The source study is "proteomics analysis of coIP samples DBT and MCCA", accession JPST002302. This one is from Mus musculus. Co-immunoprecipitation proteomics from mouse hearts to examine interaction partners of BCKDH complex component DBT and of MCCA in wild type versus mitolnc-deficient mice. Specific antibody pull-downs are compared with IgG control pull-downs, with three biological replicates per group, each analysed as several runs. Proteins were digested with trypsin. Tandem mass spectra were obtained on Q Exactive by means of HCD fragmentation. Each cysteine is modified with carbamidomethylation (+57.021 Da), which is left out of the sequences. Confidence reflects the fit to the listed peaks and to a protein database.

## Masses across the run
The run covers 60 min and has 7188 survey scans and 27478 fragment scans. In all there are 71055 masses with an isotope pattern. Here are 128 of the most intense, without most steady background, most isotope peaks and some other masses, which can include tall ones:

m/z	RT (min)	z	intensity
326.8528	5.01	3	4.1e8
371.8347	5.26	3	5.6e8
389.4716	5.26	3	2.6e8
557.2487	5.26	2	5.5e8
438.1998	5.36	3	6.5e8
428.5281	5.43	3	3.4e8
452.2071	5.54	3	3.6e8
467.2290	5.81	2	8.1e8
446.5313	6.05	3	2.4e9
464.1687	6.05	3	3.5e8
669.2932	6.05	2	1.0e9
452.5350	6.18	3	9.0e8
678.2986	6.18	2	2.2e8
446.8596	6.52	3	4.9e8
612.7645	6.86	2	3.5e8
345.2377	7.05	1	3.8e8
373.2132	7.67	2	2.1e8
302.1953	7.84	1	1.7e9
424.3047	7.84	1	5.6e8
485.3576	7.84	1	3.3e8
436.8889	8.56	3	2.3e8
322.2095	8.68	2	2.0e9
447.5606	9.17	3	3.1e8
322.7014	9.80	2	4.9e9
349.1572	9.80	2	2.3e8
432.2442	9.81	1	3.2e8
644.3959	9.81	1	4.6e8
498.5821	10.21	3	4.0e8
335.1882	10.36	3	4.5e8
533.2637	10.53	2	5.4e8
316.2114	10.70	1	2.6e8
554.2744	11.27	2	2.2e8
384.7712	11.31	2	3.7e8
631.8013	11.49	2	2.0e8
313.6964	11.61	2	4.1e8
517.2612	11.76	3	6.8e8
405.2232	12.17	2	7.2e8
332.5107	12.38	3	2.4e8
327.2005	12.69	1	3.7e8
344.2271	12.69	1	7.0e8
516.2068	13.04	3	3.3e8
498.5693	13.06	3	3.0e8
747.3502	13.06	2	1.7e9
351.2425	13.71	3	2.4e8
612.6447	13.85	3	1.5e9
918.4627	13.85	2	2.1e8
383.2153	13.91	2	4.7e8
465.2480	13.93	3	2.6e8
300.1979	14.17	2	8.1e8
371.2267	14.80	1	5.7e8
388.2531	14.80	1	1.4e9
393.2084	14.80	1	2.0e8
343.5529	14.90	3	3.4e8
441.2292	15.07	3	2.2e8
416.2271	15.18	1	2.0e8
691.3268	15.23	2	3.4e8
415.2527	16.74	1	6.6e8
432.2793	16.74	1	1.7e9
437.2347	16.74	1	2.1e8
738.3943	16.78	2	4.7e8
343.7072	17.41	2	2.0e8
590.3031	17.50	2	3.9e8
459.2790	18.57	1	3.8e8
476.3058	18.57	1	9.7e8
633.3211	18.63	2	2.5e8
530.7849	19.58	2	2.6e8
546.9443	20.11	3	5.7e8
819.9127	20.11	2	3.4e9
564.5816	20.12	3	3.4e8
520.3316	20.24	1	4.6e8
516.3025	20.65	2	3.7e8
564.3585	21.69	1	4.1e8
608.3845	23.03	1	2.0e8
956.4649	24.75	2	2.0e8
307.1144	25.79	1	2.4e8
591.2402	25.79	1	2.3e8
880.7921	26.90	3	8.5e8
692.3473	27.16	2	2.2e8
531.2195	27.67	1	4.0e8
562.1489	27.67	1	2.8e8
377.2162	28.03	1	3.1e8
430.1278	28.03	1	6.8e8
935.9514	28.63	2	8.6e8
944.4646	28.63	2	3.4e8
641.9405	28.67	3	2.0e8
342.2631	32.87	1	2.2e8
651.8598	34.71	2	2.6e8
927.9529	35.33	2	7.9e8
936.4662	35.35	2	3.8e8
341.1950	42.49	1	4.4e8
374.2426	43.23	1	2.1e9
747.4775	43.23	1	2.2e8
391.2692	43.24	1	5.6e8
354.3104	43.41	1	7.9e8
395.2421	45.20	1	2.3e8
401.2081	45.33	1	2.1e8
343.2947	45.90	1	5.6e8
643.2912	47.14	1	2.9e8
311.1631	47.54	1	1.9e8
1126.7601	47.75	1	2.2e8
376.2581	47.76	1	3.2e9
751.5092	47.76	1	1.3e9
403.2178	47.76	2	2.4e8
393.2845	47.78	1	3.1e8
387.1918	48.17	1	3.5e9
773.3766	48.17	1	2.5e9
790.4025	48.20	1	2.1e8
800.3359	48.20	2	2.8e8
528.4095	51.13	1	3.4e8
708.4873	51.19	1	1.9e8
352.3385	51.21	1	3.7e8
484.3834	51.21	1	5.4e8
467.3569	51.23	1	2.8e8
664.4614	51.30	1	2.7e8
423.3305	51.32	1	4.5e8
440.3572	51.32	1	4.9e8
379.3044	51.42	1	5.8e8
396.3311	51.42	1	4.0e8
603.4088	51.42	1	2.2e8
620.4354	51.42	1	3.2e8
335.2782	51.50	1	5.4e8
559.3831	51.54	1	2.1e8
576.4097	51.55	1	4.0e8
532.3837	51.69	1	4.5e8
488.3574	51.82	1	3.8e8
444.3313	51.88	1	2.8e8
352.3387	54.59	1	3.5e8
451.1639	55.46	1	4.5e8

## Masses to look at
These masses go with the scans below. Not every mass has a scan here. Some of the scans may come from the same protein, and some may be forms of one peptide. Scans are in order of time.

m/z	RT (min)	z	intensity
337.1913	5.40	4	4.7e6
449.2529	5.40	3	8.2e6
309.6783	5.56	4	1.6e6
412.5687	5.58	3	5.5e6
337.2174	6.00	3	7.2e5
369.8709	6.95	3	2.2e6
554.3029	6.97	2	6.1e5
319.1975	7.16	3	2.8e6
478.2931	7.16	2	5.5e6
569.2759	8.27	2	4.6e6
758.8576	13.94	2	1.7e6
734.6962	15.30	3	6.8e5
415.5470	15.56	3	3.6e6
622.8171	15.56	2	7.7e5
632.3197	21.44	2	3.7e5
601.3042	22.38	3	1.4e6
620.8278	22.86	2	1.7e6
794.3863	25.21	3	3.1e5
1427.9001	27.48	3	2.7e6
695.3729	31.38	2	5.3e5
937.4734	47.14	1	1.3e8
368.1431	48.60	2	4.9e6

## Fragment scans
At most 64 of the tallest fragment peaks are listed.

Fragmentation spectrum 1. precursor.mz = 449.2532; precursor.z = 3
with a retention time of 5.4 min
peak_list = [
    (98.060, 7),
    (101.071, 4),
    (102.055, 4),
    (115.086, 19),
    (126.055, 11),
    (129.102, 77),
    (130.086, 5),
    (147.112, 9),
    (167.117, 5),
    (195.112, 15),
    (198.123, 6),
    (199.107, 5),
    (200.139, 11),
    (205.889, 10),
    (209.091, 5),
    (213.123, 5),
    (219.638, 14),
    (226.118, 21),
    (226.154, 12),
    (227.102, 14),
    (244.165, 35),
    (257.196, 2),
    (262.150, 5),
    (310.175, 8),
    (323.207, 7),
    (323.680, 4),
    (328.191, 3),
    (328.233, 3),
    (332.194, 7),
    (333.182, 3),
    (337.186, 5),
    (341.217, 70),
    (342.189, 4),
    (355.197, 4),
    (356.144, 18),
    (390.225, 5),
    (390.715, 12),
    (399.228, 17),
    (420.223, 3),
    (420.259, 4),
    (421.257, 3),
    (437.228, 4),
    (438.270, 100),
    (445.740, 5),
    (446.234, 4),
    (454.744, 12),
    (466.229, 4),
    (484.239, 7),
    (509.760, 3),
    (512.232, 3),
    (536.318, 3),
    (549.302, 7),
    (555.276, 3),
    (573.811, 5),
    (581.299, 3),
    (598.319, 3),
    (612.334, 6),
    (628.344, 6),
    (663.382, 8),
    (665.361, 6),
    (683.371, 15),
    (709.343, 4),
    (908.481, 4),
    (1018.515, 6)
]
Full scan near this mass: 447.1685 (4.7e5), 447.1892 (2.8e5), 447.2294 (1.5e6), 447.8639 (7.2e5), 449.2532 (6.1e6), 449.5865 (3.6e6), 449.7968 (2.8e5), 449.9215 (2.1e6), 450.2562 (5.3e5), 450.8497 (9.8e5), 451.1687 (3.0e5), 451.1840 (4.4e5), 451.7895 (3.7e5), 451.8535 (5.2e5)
Peak identities: 147.112 is y1 | 244.165 is y2 | 341.217 is y3 | 438.270 is y4 | 219.638 is y4++ | 663.382 is y6 | 332.194 is y6++ | 1018.515 is y9 | 509.760 is y9++ | 573.811 is y10++ | 200.139 is b2 | 328.233 is b3 | 683.371 is b6 | 342.189 is b6++ | 390.715 is b7++ | 908.481 is b8 | 454.744 is b8++ | 129.102 is y1-H2O | 130.086 is y1-NH3 | 226.154 is y2-H2O | 323.207 is y3-H2O | 420.259 is y4-H2O | 549.302 is y5-NH3 | 323.680 is y6-NH3++ | 536.318 is b5-H2O | 665.361 is b6-H2O | 333.182 is b6-H2O++ | 445.740 is b8-H2O++ | 446.234 is b8-NH3++ | 167.117 is int PP-CO | 195.112 is int PP | 198.123 is int PQ-CO | 199.107 is int PE-CO | 209.091 is int PE-H2O | 226.118 is int PQ | 227.102 is int PE | 257.196 is int KK | 337.186 is int KPE-H2O | 355.197 is int KPE | 356.144 is int PEE | 420.223 is int PQPP | 484.239 is int KPEE | 101.071 is imm. Q | 102.055 is imm. E
Candidate: AKKPEEPQPPPK, 0.99
Source protein: Titin (Ttn, A2ASS6)

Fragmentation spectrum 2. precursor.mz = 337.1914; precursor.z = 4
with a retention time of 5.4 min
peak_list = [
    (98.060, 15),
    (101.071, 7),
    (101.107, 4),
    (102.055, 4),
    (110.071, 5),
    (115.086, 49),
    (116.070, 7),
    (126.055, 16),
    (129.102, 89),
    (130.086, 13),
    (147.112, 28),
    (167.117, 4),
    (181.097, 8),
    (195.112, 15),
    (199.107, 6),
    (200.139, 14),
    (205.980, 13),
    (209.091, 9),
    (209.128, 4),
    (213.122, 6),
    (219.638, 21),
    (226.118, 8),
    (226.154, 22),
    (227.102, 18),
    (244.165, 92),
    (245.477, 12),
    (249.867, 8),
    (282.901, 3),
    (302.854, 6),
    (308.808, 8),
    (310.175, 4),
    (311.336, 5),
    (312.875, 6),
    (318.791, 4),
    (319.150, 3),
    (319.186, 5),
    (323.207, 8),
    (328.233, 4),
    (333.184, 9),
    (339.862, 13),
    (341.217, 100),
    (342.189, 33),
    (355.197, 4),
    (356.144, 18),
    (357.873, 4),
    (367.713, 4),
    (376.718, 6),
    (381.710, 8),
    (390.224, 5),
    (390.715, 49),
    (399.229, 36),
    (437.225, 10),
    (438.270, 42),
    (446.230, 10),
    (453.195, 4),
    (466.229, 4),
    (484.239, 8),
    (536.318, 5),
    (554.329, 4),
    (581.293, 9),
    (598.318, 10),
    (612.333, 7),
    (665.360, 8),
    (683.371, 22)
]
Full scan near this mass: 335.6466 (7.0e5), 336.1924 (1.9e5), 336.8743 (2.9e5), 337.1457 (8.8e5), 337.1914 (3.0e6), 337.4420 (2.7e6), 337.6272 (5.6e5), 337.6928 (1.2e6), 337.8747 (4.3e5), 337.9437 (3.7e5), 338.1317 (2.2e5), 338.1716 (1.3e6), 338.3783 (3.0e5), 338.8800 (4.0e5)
Same neutral mass as scan 1, in a different charge state and at about the same time. Recurring here: scan 1's b6, b6++, b7++, y1, y2, y3, y4 and y4++.
Peak identities: 147.112 is y1 | 244.165 is y2 | 341.217 is y3 | 438.270 is y4 | 219.638 is y4++ | 200.139 is b2 | 328.233 is b3 | 554.329 is b5 | 683.371 is b6 | 342.189 is b6++ | 390.715 is b7++ | 129.102 is y1-H2O | 130.086 is y1-NH3 | 226.154 is y2-H2O | 323.207 is y3-H2O | 536.318 is b5-H2O | 665.360 is b6-H2O | 333.184 is b6-H2O++ | 381.710 is b7-H2O++ | 446.230 is b8-NH3++ | 167.117 is int PP-CO | 195.112 is int PP | 199.107 is int PE-CO | 209.091 is int PE-H2O | 226.118 is int PQ | 227.102 is int PE | 355.197 is int KPE | 356.144 is int PEE | 453.195 is int PEEP | 484.239 is int KPEE | 101.071 is imm. Q | 101.107 is imm. K | 102.055 is imm. E
Candidate: AKKPEEPQPPPK, 0.99
Source protein: Titin (Ttn, A2ASS6)

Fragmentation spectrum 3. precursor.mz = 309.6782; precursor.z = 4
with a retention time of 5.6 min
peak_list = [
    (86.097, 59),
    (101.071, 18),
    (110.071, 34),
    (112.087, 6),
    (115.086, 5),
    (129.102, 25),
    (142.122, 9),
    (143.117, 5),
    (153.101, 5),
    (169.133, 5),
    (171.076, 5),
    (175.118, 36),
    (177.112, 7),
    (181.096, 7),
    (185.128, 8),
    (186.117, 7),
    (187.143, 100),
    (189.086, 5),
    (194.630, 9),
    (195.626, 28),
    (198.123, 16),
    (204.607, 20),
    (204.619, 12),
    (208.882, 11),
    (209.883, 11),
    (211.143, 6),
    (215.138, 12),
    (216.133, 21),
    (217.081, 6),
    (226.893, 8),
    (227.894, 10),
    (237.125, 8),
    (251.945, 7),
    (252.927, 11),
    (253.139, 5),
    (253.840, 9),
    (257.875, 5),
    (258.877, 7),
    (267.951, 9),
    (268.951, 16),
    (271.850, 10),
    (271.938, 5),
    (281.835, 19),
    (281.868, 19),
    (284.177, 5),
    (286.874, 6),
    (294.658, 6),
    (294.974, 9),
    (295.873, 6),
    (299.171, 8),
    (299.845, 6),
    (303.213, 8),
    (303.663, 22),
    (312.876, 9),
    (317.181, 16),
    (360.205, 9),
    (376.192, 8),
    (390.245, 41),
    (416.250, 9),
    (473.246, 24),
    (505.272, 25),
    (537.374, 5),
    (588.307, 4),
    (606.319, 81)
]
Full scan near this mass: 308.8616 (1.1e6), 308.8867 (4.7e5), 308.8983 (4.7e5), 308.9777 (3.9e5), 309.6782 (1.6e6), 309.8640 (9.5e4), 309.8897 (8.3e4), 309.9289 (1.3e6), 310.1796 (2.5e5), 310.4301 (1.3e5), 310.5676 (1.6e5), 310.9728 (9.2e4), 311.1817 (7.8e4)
Peak identities: 175.118 is y1 | 303.213 is y2 | 390.245 is y3 | 195.626 is y3++ | 505.272 is y4 | 253.139 is y4++ | 606.319 is y5 | 303.663 is y5++ | 360.205 is y6++ | 216.133 is b2 | 317.181 is b3 | 416.250 is b4 | 588.307 is y5-H2O | 294.658 is y5-H2O++ | 198.123 is b2-H2O | 299.171 is b3-H2O | 171.076 is int ST-H2O | 187.143 is int TI-CO | 189.086 is int ST | 215.138 is int TI | 217.081 is int TD | 86.097 is imm. L/I | 112.087 is imm. R-NH3
Candidate: KSTVTITDSKR, 0.99
Source protein: Titin (Ttn, A2ASS6)

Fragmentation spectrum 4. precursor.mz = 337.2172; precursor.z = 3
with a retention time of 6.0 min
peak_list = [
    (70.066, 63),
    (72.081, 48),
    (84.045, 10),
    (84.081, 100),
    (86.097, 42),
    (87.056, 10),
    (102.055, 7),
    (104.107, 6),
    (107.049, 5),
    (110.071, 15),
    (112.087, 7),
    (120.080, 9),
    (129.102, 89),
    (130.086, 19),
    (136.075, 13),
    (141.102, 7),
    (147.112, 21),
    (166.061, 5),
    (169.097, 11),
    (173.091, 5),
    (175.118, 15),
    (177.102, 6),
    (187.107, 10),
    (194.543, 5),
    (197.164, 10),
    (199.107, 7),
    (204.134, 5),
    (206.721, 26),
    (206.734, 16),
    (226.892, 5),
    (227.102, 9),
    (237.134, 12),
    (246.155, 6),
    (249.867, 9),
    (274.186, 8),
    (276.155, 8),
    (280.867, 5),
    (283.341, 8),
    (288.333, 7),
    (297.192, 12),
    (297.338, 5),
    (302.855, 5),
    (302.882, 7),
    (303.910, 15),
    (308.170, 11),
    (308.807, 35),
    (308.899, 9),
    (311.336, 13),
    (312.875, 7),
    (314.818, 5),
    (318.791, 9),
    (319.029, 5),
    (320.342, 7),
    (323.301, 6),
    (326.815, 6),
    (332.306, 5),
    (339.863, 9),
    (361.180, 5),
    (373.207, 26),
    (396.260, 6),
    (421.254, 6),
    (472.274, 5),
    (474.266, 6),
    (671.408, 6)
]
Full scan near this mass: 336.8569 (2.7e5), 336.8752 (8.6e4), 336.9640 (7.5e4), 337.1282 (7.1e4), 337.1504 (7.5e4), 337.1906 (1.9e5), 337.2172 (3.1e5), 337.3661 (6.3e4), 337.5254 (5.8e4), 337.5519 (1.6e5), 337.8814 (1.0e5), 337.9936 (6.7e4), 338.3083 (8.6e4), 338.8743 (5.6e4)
Peak identities: 147.112 is y1 | 276.155 is y2 | 373.207 is y3 | 187.107 is y3++ | 472.274 is y4 | 671.408 is y6 | 129.102 is y1-H2O | 130.086 is y1-NH3 | 297.192 is int PAK | 396.260 is int PAKV | 70.066 is imm. P | 72.081 is imm. V | 84.045 is imm. E-H2O | 84.081 is imm. K-NH3 | 86.097 is imm. L/I | 102.055 is imm. E
Candidate: KIPAKVPEK, 0.98
Source protein: Titin (Ttn, A2ASS6)

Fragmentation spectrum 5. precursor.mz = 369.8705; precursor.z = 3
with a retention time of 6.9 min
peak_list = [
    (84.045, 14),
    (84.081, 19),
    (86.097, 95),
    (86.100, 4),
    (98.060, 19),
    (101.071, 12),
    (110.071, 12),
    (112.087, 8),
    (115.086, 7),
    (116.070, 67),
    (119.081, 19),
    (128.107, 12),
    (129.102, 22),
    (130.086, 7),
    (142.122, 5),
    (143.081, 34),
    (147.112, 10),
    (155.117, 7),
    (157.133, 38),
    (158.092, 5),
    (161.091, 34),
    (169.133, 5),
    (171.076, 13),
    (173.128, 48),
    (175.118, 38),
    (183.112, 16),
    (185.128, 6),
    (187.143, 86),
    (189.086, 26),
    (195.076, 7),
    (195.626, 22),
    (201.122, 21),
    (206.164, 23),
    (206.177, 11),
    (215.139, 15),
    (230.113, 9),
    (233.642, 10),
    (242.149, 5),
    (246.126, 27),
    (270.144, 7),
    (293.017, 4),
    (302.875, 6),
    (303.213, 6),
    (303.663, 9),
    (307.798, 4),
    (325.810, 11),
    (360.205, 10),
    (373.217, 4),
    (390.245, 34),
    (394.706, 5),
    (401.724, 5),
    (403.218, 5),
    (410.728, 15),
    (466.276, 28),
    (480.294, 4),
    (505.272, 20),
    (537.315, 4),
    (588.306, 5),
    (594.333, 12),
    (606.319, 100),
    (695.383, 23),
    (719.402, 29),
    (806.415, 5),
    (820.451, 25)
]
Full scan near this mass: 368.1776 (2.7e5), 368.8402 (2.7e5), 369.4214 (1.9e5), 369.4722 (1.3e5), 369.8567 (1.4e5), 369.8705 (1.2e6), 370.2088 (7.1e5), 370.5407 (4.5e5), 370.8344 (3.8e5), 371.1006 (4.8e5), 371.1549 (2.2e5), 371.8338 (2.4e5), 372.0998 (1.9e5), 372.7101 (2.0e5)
Against scan 3, the neutral mass is about 128.09 Da lighter. The peaks in common include scan 3's y1, y2, y3, y3++, y4, y5, y5++ and y6++. Moved by the same mass: scan 3's b3 to 189.086 (b2 here).
Peak identities: 175.118 is y1 | 303.213 is y2 | 390.245 is y3 | 195.626 is y3++ | 505.272 is y4 | 606.319 is y5 | 303.663 is y5++ | 719.402 is y6 | 360.205 is y6++ | 820.451 is y7 | 410.728 is y7++ | 189.086 is b2 | 158.092 is y1-NH3 | 373.217 is y3-NH3 | 588.306 is y5-H2O | 401.724 is y7-H2O++ | 171.076 is b2-H2O | 270.144 is b3-H2O | 161.091 is a2 | 173.128 is int TV-CO | 183.112 is int TV-H2O | 187.143 is int TI-CO | 201.122 is int TV | 215.139 is int TI | 84.081 is imm. K-NH3 | 86.097 is imm. L/I | 112.087 is imm. R-NH3
Candidate: STVTITDSKR, 0.99
Source protein: Titin (Ttn, A2ASS6)

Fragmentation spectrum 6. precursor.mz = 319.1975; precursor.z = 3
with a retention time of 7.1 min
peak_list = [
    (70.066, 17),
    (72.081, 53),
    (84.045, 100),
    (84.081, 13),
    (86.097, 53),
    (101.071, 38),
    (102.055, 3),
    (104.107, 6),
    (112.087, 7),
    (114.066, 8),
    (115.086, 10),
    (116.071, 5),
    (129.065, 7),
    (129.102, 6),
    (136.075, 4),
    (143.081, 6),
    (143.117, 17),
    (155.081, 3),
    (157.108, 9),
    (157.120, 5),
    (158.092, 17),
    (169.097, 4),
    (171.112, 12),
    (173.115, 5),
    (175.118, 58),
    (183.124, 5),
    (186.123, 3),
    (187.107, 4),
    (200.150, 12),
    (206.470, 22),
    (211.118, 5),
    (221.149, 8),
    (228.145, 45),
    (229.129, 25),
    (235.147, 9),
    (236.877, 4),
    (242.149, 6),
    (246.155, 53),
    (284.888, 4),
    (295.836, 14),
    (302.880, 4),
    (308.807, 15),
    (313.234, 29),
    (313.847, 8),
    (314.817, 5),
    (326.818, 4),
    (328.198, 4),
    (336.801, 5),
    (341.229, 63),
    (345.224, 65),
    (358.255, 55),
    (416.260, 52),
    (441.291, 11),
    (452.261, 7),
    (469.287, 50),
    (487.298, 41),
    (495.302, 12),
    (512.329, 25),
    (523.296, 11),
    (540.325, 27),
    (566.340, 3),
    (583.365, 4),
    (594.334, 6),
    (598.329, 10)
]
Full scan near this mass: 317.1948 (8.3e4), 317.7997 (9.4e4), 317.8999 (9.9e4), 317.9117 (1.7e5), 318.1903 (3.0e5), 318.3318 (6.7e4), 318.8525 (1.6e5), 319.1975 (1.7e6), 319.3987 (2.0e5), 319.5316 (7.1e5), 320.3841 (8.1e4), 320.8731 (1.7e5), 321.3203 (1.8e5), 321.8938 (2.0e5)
Peak identities: 175.118 is y1 | 246.155 is y2 | 345.224 is y3 | 173.115 is y3++ | 416.260 is y4 | 487.298 is y5 | 228.145 is b2 | 341.229 is b3 | 469.287 is b4 | 235.147 is b4++ | 540.325 is b5 | 157.108 is y1-H2O | 158.092 is y1-NH3 | 229.129 is y2-NH3 | 328.198 is y3-NH3 | 598.329 is y6-NH3 | 211.118 is b2-NH3 | 452.261 is b4-NH3 | 523.296 is b5-NH3 | 594.334 is b6-NH3 | 200.150 is a2 | 313.234 is a3 | 441.291 is a4 | 512.329 is a5 | 115.086 is int AA-CO | 143.081 is int AA | 143.117 is int AV-CO | 171.112 is int AV | 242.149 is int LQ | 72.081 is imm. V | 84.045 is imm. Q-NH3 | 86.097 is imm. L/I | 101.071 is imm. Q | 112.087 is imm. R-NH3
Candidate: RALQAAVAR, 0.99
Source protein: Titin (Ttn, A2ASS6)

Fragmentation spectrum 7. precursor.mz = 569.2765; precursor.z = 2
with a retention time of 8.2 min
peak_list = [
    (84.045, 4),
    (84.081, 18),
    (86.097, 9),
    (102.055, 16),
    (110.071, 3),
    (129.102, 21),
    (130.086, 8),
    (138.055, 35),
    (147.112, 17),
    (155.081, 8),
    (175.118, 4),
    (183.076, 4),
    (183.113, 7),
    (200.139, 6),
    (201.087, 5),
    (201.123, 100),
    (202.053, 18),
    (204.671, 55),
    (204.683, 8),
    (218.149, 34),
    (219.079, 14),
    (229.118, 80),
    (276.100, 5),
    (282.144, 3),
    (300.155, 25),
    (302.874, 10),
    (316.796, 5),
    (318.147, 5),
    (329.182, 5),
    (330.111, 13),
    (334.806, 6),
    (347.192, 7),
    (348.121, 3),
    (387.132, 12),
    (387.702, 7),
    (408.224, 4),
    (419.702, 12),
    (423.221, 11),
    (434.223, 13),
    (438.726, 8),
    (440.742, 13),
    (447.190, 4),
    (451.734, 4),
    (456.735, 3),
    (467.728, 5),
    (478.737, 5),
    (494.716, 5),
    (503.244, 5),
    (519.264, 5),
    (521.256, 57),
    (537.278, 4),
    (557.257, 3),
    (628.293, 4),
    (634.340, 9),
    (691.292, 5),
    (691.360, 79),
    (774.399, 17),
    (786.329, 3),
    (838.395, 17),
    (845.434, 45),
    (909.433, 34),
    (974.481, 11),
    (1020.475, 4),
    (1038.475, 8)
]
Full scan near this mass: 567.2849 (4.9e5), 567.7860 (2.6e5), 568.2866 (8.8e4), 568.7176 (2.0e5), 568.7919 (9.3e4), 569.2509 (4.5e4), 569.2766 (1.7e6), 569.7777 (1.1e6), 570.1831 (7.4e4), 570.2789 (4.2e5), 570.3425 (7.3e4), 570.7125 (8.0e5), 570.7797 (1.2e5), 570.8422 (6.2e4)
Peak identities: 147.112 is y1 | 218.149 is y2 | 347.192 is y3 | 434.223 is y4 | 521.256 is y5 | 634.340 is y6 | 691.360 is y7 | 838.395 is y8 | 419.702 is y8++ | 909.433 is y9 | 1038.475 is y10 | 229.118 is b2 | 300.155 is b3 | 447.190 is b4 | 129.102 is y1-H2O | 130.086 is y1-NH3 | 200.139 is y2-H2O | 329.182 is y3-H2O | 503.244 is y5-H2O | 774.399 is y8-CH4SO | 387.702 is y8-CH4SO++ | 845.434 is y9-CH4SO | 974.481 is y10-CH4SO | 282.144 is b3-H2O | 201.123 is a2 | 537.278 is p-CH4SO++ | 183.076 is int EA-H2O | 201.087 is int EA | 219.079 is int AM(ox) | 276.100 is int AM(ox)G | 318.147 is int M(ox)GI | 330.111 is int EAM(ox)-H2O | 348.121 is int EAM(ox) | 84.045 is imm. E-H2O | 84.081 is imm. K-NH3 | 86.097 is imm. L/I | 102.055 is imm. E
Candidate: VEAM(ox)GISSEAK, 0.99
Source protein: Titin (Ttn, A2ASS6)

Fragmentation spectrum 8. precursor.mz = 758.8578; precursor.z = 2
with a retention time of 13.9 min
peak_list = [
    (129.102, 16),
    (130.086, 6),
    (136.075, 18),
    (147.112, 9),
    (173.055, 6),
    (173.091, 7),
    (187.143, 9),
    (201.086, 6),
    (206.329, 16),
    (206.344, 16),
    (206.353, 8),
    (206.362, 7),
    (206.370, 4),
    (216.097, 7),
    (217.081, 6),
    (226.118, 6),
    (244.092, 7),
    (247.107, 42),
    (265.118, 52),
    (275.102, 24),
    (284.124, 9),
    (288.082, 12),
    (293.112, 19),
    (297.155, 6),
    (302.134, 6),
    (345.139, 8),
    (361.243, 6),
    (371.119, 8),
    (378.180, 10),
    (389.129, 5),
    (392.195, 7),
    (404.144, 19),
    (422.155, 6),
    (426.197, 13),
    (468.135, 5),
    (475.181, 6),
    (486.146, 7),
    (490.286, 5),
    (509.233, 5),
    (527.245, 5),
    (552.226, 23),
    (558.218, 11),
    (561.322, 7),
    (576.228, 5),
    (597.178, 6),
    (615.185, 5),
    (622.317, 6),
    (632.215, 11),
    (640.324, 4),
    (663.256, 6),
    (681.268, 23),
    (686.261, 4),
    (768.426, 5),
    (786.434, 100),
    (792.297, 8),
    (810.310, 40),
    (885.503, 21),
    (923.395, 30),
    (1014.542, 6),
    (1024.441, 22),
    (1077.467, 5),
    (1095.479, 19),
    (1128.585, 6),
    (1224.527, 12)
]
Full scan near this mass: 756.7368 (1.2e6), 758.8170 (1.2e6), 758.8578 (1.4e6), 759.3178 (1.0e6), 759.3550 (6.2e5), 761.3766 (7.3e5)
Peak identities: 147.112 is y1 | 361.243 is y3 | 490.286 is y4 | 561.322 is y5 | 786.434 is y7 | 885.503 is y8 | 1014.542 is y9 | 1128.585 is y10 | 173.055 is b2 | 288.082 is b3 | 389.129 is b4 | 632.215 is b6 | 129.102 is y1-H2O | 130.086 is y1-NH3 | 768.426 is y7-H2O | 371.119 is b4-H2O | 486.146 is b5-NH3 | 615.185 is b6-NH3 | 284.124 is int AET-H2O | 297.155 is int PQA | 302.134 is int AET | 345.139 is int TNE | 426.197 is int PQAE | 527.245 is int PQAET | 640.324 is int PQAETL
Candidate: DGDTNEVPQAETLK, 0.99
Source protein: Titin (Ttn, A2ASS6)

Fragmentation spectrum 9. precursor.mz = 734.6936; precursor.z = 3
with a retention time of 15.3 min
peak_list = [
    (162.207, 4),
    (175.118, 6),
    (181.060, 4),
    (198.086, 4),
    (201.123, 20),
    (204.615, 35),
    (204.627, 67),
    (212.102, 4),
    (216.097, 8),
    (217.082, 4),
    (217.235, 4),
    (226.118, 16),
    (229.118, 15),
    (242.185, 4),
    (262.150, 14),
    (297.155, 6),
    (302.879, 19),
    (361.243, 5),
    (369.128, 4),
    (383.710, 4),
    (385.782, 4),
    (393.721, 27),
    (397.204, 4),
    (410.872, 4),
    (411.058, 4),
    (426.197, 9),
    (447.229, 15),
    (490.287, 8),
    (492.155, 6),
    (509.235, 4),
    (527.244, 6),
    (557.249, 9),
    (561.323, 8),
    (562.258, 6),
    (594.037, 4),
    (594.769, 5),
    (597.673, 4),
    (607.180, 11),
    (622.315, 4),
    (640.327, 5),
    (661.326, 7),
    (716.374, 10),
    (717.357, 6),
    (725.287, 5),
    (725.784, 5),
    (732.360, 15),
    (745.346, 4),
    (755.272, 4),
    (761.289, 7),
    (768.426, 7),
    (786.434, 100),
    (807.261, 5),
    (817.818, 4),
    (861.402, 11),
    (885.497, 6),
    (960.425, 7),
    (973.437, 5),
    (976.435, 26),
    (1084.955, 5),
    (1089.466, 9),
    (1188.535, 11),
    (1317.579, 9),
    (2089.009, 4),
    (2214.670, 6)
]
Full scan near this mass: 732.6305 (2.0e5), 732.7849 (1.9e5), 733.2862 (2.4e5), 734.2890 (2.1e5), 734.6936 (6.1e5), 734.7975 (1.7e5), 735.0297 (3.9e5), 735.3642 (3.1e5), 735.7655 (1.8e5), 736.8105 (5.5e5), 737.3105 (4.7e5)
Peak identities: 361.243 is y3 | 490.287 is y4 | 561.323 is y5 | 786.434 is y7 | 393.721 is y7++ | 885.497 is y8 | 229.118 is b2 | 973.437 is b9 | 1188.535 is b11 | 594.769 is b11++ | 1317.579 is b12 | 242.185 is y2-H2O | 768.426 is y7-H2O | 201.123 is a2 | 297.155 is int PQA | 426.197 is int PQAE | 527.244 is int PQAET | 640.327 is int PQAETL
Candidate: VESQ(deam)LKDGDTNEVPQAETLK, 0.30; else VESQLKDGDTN(deam)EVPQAETLK, 0.30
These differ only in where the modification sits.
Source protein: Titin (Ttn, A2ASS6), if the peptide is right

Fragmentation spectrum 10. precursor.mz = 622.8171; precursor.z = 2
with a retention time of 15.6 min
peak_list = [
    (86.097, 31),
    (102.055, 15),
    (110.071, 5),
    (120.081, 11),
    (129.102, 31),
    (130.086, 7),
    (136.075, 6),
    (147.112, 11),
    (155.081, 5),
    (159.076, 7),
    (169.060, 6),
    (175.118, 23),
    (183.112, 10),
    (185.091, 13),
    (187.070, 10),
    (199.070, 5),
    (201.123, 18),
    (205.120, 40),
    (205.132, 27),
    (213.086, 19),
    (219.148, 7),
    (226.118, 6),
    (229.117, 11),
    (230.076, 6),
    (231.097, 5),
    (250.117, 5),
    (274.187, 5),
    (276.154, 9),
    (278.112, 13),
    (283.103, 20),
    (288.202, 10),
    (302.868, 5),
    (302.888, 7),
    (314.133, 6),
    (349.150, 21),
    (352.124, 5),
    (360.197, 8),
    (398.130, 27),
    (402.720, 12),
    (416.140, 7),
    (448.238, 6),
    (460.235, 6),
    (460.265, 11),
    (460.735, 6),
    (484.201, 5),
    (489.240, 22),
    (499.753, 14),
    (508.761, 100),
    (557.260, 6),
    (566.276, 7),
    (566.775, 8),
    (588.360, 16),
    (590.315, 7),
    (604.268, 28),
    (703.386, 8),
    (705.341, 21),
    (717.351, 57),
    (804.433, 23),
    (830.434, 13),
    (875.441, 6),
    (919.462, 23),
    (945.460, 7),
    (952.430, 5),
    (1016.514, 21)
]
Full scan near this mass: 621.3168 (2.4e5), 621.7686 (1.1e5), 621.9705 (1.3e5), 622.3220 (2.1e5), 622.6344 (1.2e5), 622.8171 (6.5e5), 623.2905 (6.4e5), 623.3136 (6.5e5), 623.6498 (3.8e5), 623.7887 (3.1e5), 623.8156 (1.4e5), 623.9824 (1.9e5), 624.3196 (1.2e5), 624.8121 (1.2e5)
Peak identities: 175.118 is y1 | 274.187 is y2 | 460.265 is y3 | 588.360 is y4 | 703.386 is y5 | 804.433 is y6 | 402.720 is y6++ | 919.462 is y7 | 460.235 is y7++ | 1016.514 is y8 | 508.761 is y8++ | 566.276 is y9++ | 229.117 is b2 | 499.753 is y8-H2O++ | 201.123 is a2 | 314.133 is int PDT | 86.097 is imm. L/I | 460.735 is y7++ isotope | 566.775 is y9++ isotope
Candidate: LDPDTDKWVR, 0.99
Source protein: Titin (Ttn, A2ASS6)

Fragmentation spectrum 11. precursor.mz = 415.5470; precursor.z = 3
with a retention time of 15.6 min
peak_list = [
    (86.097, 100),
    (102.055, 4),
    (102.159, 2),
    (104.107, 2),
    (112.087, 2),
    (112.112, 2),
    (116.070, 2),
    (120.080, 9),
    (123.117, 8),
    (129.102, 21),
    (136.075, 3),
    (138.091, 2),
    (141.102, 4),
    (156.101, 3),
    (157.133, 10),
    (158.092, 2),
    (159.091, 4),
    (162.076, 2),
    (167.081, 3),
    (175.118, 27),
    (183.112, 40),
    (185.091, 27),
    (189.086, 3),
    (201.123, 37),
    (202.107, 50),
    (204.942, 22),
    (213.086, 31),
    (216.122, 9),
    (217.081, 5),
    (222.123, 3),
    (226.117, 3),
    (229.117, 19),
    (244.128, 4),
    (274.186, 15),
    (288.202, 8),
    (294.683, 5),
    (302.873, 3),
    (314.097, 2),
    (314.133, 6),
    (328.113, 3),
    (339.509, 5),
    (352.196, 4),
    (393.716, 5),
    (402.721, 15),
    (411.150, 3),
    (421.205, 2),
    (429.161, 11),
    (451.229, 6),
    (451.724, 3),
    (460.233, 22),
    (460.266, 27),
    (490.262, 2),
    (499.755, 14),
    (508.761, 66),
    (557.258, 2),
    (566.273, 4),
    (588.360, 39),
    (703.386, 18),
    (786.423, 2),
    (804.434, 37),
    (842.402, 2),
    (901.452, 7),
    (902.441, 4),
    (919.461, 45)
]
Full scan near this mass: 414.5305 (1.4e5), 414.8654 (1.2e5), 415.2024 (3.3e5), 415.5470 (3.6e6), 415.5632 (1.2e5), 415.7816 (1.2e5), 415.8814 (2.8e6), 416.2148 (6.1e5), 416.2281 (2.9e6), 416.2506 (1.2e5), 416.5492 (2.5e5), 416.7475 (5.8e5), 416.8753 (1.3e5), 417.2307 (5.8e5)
The same neutral mass as scan 10, at another charge and at about the same time. Recurring here: scan 10's y4, y5, y6, y6++, y7, y7++, y8++ and y9++.
Peak identities: 175.118 is y1 | 274.186 is y2 | 460.266 is y3 | 588.360 is y4 | 294.683 is y4++ | 703.386 is y5 | 352.196 is y5++ | 804.434 is y6 | 402.721 is y6++ | 919.461 is y7 | 460.233 is y7++ | 508.761 is y8++ | 339.509 is y8+++ | 566.273 is y9++ | 229.117 is b2 | 158.092 is y1-NH3 | 222.123 is y3-NH3++ | 786.423 is y6-H2O | 393.716 is y6-H2O++ | 901.452 is y7-H2O | 902.441 is y7-NH3 | 451.229 is y7-H2O++ | 451.724 is y7-NH3++ | 499.755 is y8-H2O++ | 201.123 is a2 | 185.091 is int DP-CO | 189.086 is int DT-CO | 213.086 is int DP | 217.081 is int DT | 244.128 is int DK | 314.133 is int PDT | 328.113 is int DPD | 429.161 is int DPDT | 557.258 is int PDTDK | 86.097 is imm. L/I | 112.087 is imm. R-NH3 | 159.091 is imm. W
Candidate: LDPDTDKWVR, 0.99
Source protein: Titin (Ttn, A2ASS6)

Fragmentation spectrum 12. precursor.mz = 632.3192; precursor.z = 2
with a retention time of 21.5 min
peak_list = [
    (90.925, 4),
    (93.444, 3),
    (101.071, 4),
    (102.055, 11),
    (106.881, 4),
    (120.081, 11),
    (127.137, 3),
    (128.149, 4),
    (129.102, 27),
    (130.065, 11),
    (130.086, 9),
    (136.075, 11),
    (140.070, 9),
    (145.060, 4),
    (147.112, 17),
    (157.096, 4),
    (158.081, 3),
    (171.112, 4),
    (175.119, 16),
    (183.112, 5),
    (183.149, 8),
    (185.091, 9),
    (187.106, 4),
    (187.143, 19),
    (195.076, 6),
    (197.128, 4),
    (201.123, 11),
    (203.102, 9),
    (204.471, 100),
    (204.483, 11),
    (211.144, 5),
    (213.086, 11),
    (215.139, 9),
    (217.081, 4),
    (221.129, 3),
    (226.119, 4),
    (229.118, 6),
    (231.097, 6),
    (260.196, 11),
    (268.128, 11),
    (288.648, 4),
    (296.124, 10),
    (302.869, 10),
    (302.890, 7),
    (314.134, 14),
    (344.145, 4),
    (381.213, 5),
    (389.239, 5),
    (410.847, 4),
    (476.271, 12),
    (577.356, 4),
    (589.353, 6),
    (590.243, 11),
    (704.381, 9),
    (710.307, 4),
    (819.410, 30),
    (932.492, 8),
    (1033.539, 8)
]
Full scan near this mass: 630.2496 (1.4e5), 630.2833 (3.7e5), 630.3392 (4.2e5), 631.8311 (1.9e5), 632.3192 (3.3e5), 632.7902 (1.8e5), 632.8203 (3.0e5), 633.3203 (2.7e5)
Peak identities: 147.112 is y1 | 260.196 is y2 | 389.239 is y3 | 476.271 is y4 | 589.353 is y5 | 704.381 is y6 | 819.410 is y7 | 932.492 is y8 | 1033.539 is y9 | 231.097 is b2 | 129.102 is y1-H2O | 130.086 is y1-NH3 | 213.086 is b2-H2O | 314.134 is b3-H2O | 102.055 is a1 | 203.102 is a2 | 344.145 is int LDD
Candidate: ETTLDDISQ(deam)IK, 0.99
Source protein: Titin (Ttn, A2ASS6)

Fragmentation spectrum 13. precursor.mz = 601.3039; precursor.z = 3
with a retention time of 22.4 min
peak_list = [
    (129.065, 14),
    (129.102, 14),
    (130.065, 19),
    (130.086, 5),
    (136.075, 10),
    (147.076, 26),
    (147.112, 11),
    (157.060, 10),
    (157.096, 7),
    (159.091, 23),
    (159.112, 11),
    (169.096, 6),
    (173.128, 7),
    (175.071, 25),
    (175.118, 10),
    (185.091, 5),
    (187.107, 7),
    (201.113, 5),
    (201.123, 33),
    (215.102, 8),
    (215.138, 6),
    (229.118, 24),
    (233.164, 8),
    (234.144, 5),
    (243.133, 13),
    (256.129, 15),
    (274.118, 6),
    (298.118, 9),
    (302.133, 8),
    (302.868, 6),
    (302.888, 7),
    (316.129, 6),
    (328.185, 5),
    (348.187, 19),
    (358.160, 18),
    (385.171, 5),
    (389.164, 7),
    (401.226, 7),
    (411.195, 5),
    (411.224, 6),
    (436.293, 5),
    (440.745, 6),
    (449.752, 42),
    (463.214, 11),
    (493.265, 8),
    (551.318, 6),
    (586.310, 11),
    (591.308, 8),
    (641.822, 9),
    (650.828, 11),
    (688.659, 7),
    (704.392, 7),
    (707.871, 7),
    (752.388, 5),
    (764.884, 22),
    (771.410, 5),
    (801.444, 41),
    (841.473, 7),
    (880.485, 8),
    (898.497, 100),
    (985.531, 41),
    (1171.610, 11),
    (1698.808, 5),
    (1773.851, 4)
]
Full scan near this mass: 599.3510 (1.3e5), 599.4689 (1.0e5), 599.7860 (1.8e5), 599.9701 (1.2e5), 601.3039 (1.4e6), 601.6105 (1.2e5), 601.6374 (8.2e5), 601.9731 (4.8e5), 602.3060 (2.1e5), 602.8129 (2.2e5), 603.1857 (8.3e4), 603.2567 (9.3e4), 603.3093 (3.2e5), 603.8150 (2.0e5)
Peak identities: 147.112 is y1 | 234.144 is y2 | 348.187 is y4 | 463.214 is y5 | 591.308 is y6 | 704.392 is y7 | 801.444 is y8 | 401.226 is y8++ | 898.497 is y9 | 449.752 is y9++ | 985.531 is y10 | 493.265 is y10++ | 1171.610 is y11 | 586.310 is y11++ | 650.828 is y12++ | 764.884 is y14++ | 175.071 is b2 | 389.164 is b4 | 129.102 is y1-H2O | 130.086 is y1-NH3 | 880.485 is y9-H2O | 440.745 is y9-H2O++ | 641.822 is y12-H2O++ | 157.060 is b2-H2O | 256.129 is b3-H2O | 147.076 is a2 | 157.096 is int SP-CO | 159.112 is int SV-CO | 169.096 is int SV-H2O | 185.091 is int SP | 187.107 is int SV | 201.123 is int DL-CO | 215.102 is int VD | 215.138 is int LE-CO | 229.118 is int DL | 243.133 is int LE | 274.118 is int WS | 298.118 is int EW-H2O | 302.133 is int SVD | 316.129 is int EW | 328.185 is int VDL | 358.160 is int DLE | 436.293 is int PPLK | 551.318 is int PPLKD | 159.091 is imm. W
Candidate: SSVDLEWSPPLKDGGSK, 0.99
Source protein: Titin (Ttn, A2ASS6)

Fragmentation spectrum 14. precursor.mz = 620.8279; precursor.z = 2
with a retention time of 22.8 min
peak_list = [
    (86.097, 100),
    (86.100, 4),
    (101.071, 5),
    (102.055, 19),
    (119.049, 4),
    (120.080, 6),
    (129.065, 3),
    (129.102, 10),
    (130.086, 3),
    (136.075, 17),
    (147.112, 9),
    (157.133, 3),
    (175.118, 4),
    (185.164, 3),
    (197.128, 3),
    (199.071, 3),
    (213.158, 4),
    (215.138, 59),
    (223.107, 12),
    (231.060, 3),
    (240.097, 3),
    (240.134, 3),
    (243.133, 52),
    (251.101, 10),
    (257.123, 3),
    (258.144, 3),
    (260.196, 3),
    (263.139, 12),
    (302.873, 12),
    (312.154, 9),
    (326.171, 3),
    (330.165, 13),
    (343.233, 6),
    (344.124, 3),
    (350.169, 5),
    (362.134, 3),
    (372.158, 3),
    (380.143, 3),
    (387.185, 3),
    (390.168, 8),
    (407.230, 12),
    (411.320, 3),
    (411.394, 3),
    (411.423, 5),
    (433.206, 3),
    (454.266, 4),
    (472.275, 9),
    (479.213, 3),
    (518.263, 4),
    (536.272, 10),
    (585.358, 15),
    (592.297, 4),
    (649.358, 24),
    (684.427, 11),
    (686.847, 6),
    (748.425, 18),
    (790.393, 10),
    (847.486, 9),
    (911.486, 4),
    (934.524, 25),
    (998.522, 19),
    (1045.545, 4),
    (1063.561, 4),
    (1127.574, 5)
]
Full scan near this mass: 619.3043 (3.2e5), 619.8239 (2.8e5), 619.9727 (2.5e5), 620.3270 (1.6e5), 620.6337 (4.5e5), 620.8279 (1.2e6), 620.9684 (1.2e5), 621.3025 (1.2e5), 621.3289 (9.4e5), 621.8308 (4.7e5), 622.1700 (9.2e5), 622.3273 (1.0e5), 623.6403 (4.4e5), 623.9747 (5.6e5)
Peak identities: 147.112 is y1 | 260.196 is y2 | 407.230 is y3 | 536.272 is y4 | 649.358 is y5 | 748.425 is y6 | 911.486 is y7 | 998.522 is y8 | 1127.574 is y9 | 243.133 is b2 | 330.165 is b3 | 592.297 is b5 | 129.102 is y1-H2O | 130.086 is y1-NH3 | 343.233 is y3-CH4SO | 472.275 is y4-CH4SO | 518.263 is y4-H2O | 585.358 is y5-CH4SO | 684.427 is y6-CH4SO | 847.486 is y7-CH4SO | 934.524 is y8-CH4SO | 1063.561 is y9-CH4SO | 312.154 is b3-H2O | 215.138 is a2 | 185.164 is int VI-CO | 213.158 is int VI | 223.107 is int SY-CO | 251.101 is int SY | 263.139 is int YV | 350.169 is int SYV | 362.134 is int ESY-H2O | 372.158 is int IEM(ox)-H2O | 380.143 is int ESY | 390.168 is int IEM(ox) | 479.213 is int ESYV | 86.097 is imm. L/I | 102.055 is imm. E | 136.075 is imm. Y
Candidate: IESYVIEM(ox)LK, 0.99
Source protein: Titin (Ttn, A2ASS6)

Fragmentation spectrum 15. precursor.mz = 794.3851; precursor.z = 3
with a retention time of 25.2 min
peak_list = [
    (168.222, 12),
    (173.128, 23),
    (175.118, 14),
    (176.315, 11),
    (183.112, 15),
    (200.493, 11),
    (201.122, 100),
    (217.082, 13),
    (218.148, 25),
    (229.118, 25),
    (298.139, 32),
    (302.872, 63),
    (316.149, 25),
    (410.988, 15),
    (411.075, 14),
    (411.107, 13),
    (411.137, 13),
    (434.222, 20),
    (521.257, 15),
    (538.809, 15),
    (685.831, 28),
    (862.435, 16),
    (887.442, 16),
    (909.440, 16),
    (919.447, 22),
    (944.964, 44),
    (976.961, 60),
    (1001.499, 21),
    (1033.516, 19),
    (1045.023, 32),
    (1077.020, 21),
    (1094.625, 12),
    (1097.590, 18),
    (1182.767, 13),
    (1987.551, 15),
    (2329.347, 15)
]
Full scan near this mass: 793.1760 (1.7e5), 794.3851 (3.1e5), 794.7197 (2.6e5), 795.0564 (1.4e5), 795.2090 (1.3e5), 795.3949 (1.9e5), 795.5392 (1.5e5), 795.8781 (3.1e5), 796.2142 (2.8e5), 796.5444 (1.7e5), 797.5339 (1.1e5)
Relative to scan 7, the neutral mass is about 1243.60 Da heavier. Recurring here: that scan's y2, y4, y5 and y9.
Peak identities: 218.148 is y2 | 434.222 is y4 | 521.257 is y5 | 909.440 is y9 | 919.447 is y17++ | 976.961 is y18++ | 1033.516 is y19++ | 1077.020 is y20++ | 229.118 is b2 | 316.149 is b3 | 944.964 is y18-CH4SO++ | 1001.499 is y19-CH4SO++ | 1045.023 is y20-CH4SO++ | 298.139 is b3-H2O | 201.122 is a2 | 217.082 is int DT
Candidate: DLSIDDTSQIRVEAM(ox)GISSEAK, 0.90
Source protein: Titin (Ttn, A2ASS6)

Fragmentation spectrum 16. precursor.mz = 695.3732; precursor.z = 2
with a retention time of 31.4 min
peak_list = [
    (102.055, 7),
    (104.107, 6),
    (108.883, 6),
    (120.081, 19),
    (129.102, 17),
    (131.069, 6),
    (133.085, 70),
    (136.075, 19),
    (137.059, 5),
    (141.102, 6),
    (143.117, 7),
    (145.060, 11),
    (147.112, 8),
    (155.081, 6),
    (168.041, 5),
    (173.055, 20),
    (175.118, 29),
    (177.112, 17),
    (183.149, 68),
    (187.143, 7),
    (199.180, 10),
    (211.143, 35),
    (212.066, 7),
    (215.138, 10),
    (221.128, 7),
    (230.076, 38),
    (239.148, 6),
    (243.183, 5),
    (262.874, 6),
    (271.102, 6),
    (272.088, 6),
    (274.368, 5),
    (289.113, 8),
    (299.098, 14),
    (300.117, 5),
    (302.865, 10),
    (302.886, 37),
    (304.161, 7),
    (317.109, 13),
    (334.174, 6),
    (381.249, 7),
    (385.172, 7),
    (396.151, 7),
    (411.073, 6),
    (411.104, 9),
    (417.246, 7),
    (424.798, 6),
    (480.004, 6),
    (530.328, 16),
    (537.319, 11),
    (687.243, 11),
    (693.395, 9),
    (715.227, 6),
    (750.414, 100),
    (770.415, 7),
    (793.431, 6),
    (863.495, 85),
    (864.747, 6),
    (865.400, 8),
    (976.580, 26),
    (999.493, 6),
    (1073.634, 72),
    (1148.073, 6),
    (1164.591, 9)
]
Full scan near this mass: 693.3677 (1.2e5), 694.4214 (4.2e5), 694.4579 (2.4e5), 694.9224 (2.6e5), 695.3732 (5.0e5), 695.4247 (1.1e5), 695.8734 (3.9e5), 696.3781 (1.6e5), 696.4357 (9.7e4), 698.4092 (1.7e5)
Peak identities: 175.118 is y1 | 304.161 is y2 | 417.246 is y3 | 530.328 is y4 | 693.395 is y5 | 750.414 is y6 | 863.495 is y7 | 976.580 is y8 | 1073.634 is y9 | 537.319 is y9++ | 173.055 is b2 | 230.076 is b3 | 317.109 is b4 | 212.066 is b3-H2O | 299.098 is b4-H2O | 396.151 is b5-H2O | 145.060 is a2 | 289.113 is a4 | 183.149 is int PI-CO | 211.143 is int PI | 334.174 is int LGY | 381.249 is int PILG | 102.055 is imm. E | 136.075 is imm. Y
Candidate: DGGSPILGYIIER, 0.99
Source protein: Titin (Ttn, A2ASS6)

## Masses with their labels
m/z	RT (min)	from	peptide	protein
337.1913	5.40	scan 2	AKKPEEPQPPPK	Ttn
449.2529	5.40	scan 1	AKKPEEPQPPPK	Ttn
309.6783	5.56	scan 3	KSTVTITDSKR	Ttn
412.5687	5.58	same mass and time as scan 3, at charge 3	KSTVTITDSKR	Ttn
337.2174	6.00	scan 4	KIPAKVPEK	Ttn
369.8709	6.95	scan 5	STVTITDSKR	Ttn
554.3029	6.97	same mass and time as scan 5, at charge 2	STVTITDSKR	Ttn
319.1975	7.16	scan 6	RALQAAVAR	Ttn
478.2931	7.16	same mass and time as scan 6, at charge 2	RALQAAVAR	Ttn
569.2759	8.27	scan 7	VEAM(ox)GISSEAK	Ttn
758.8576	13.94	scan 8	DGDTNEVPQAETLK	Ttn
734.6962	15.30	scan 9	VESQ(deam)LKDGDTNEVPQAETLK (only a guess)	Ttn, if the peptide is right
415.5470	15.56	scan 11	LDPDTDKWVR	Ttn
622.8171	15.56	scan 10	LDPDTDKWVR	Ttn
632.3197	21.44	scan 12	ETTLDDISQ(deam)IK	Ttn
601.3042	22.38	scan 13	SSVDLEWSPPLKDGGSK	Ttn
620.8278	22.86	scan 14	IESYVIEM(ox)LK	Ttn
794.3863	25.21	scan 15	DLSIDDTSQIRVEAM(ox)GISSEAK	Ttn
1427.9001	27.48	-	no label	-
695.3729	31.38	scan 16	DGGSPILGYIIER	Ttn
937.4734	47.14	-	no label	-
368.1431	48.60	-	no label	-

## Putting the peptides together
- Scans 1, 2, 3, 4, 5, 6, 7, 8, 10, 11, 12, 13, 14, 15 and 16: 13 peptides of Titin (Ttn, A2ASS6). These scans cover residues 4065-4073, 4210-4223, 10051-10059, 12763-12774, 13423-13433, 13778-13799, 15107-15119, 15534-15544, 15711-15720, 15804-15813 and 18224-18240 of its 35213 residues. Scan 9 may belong here too.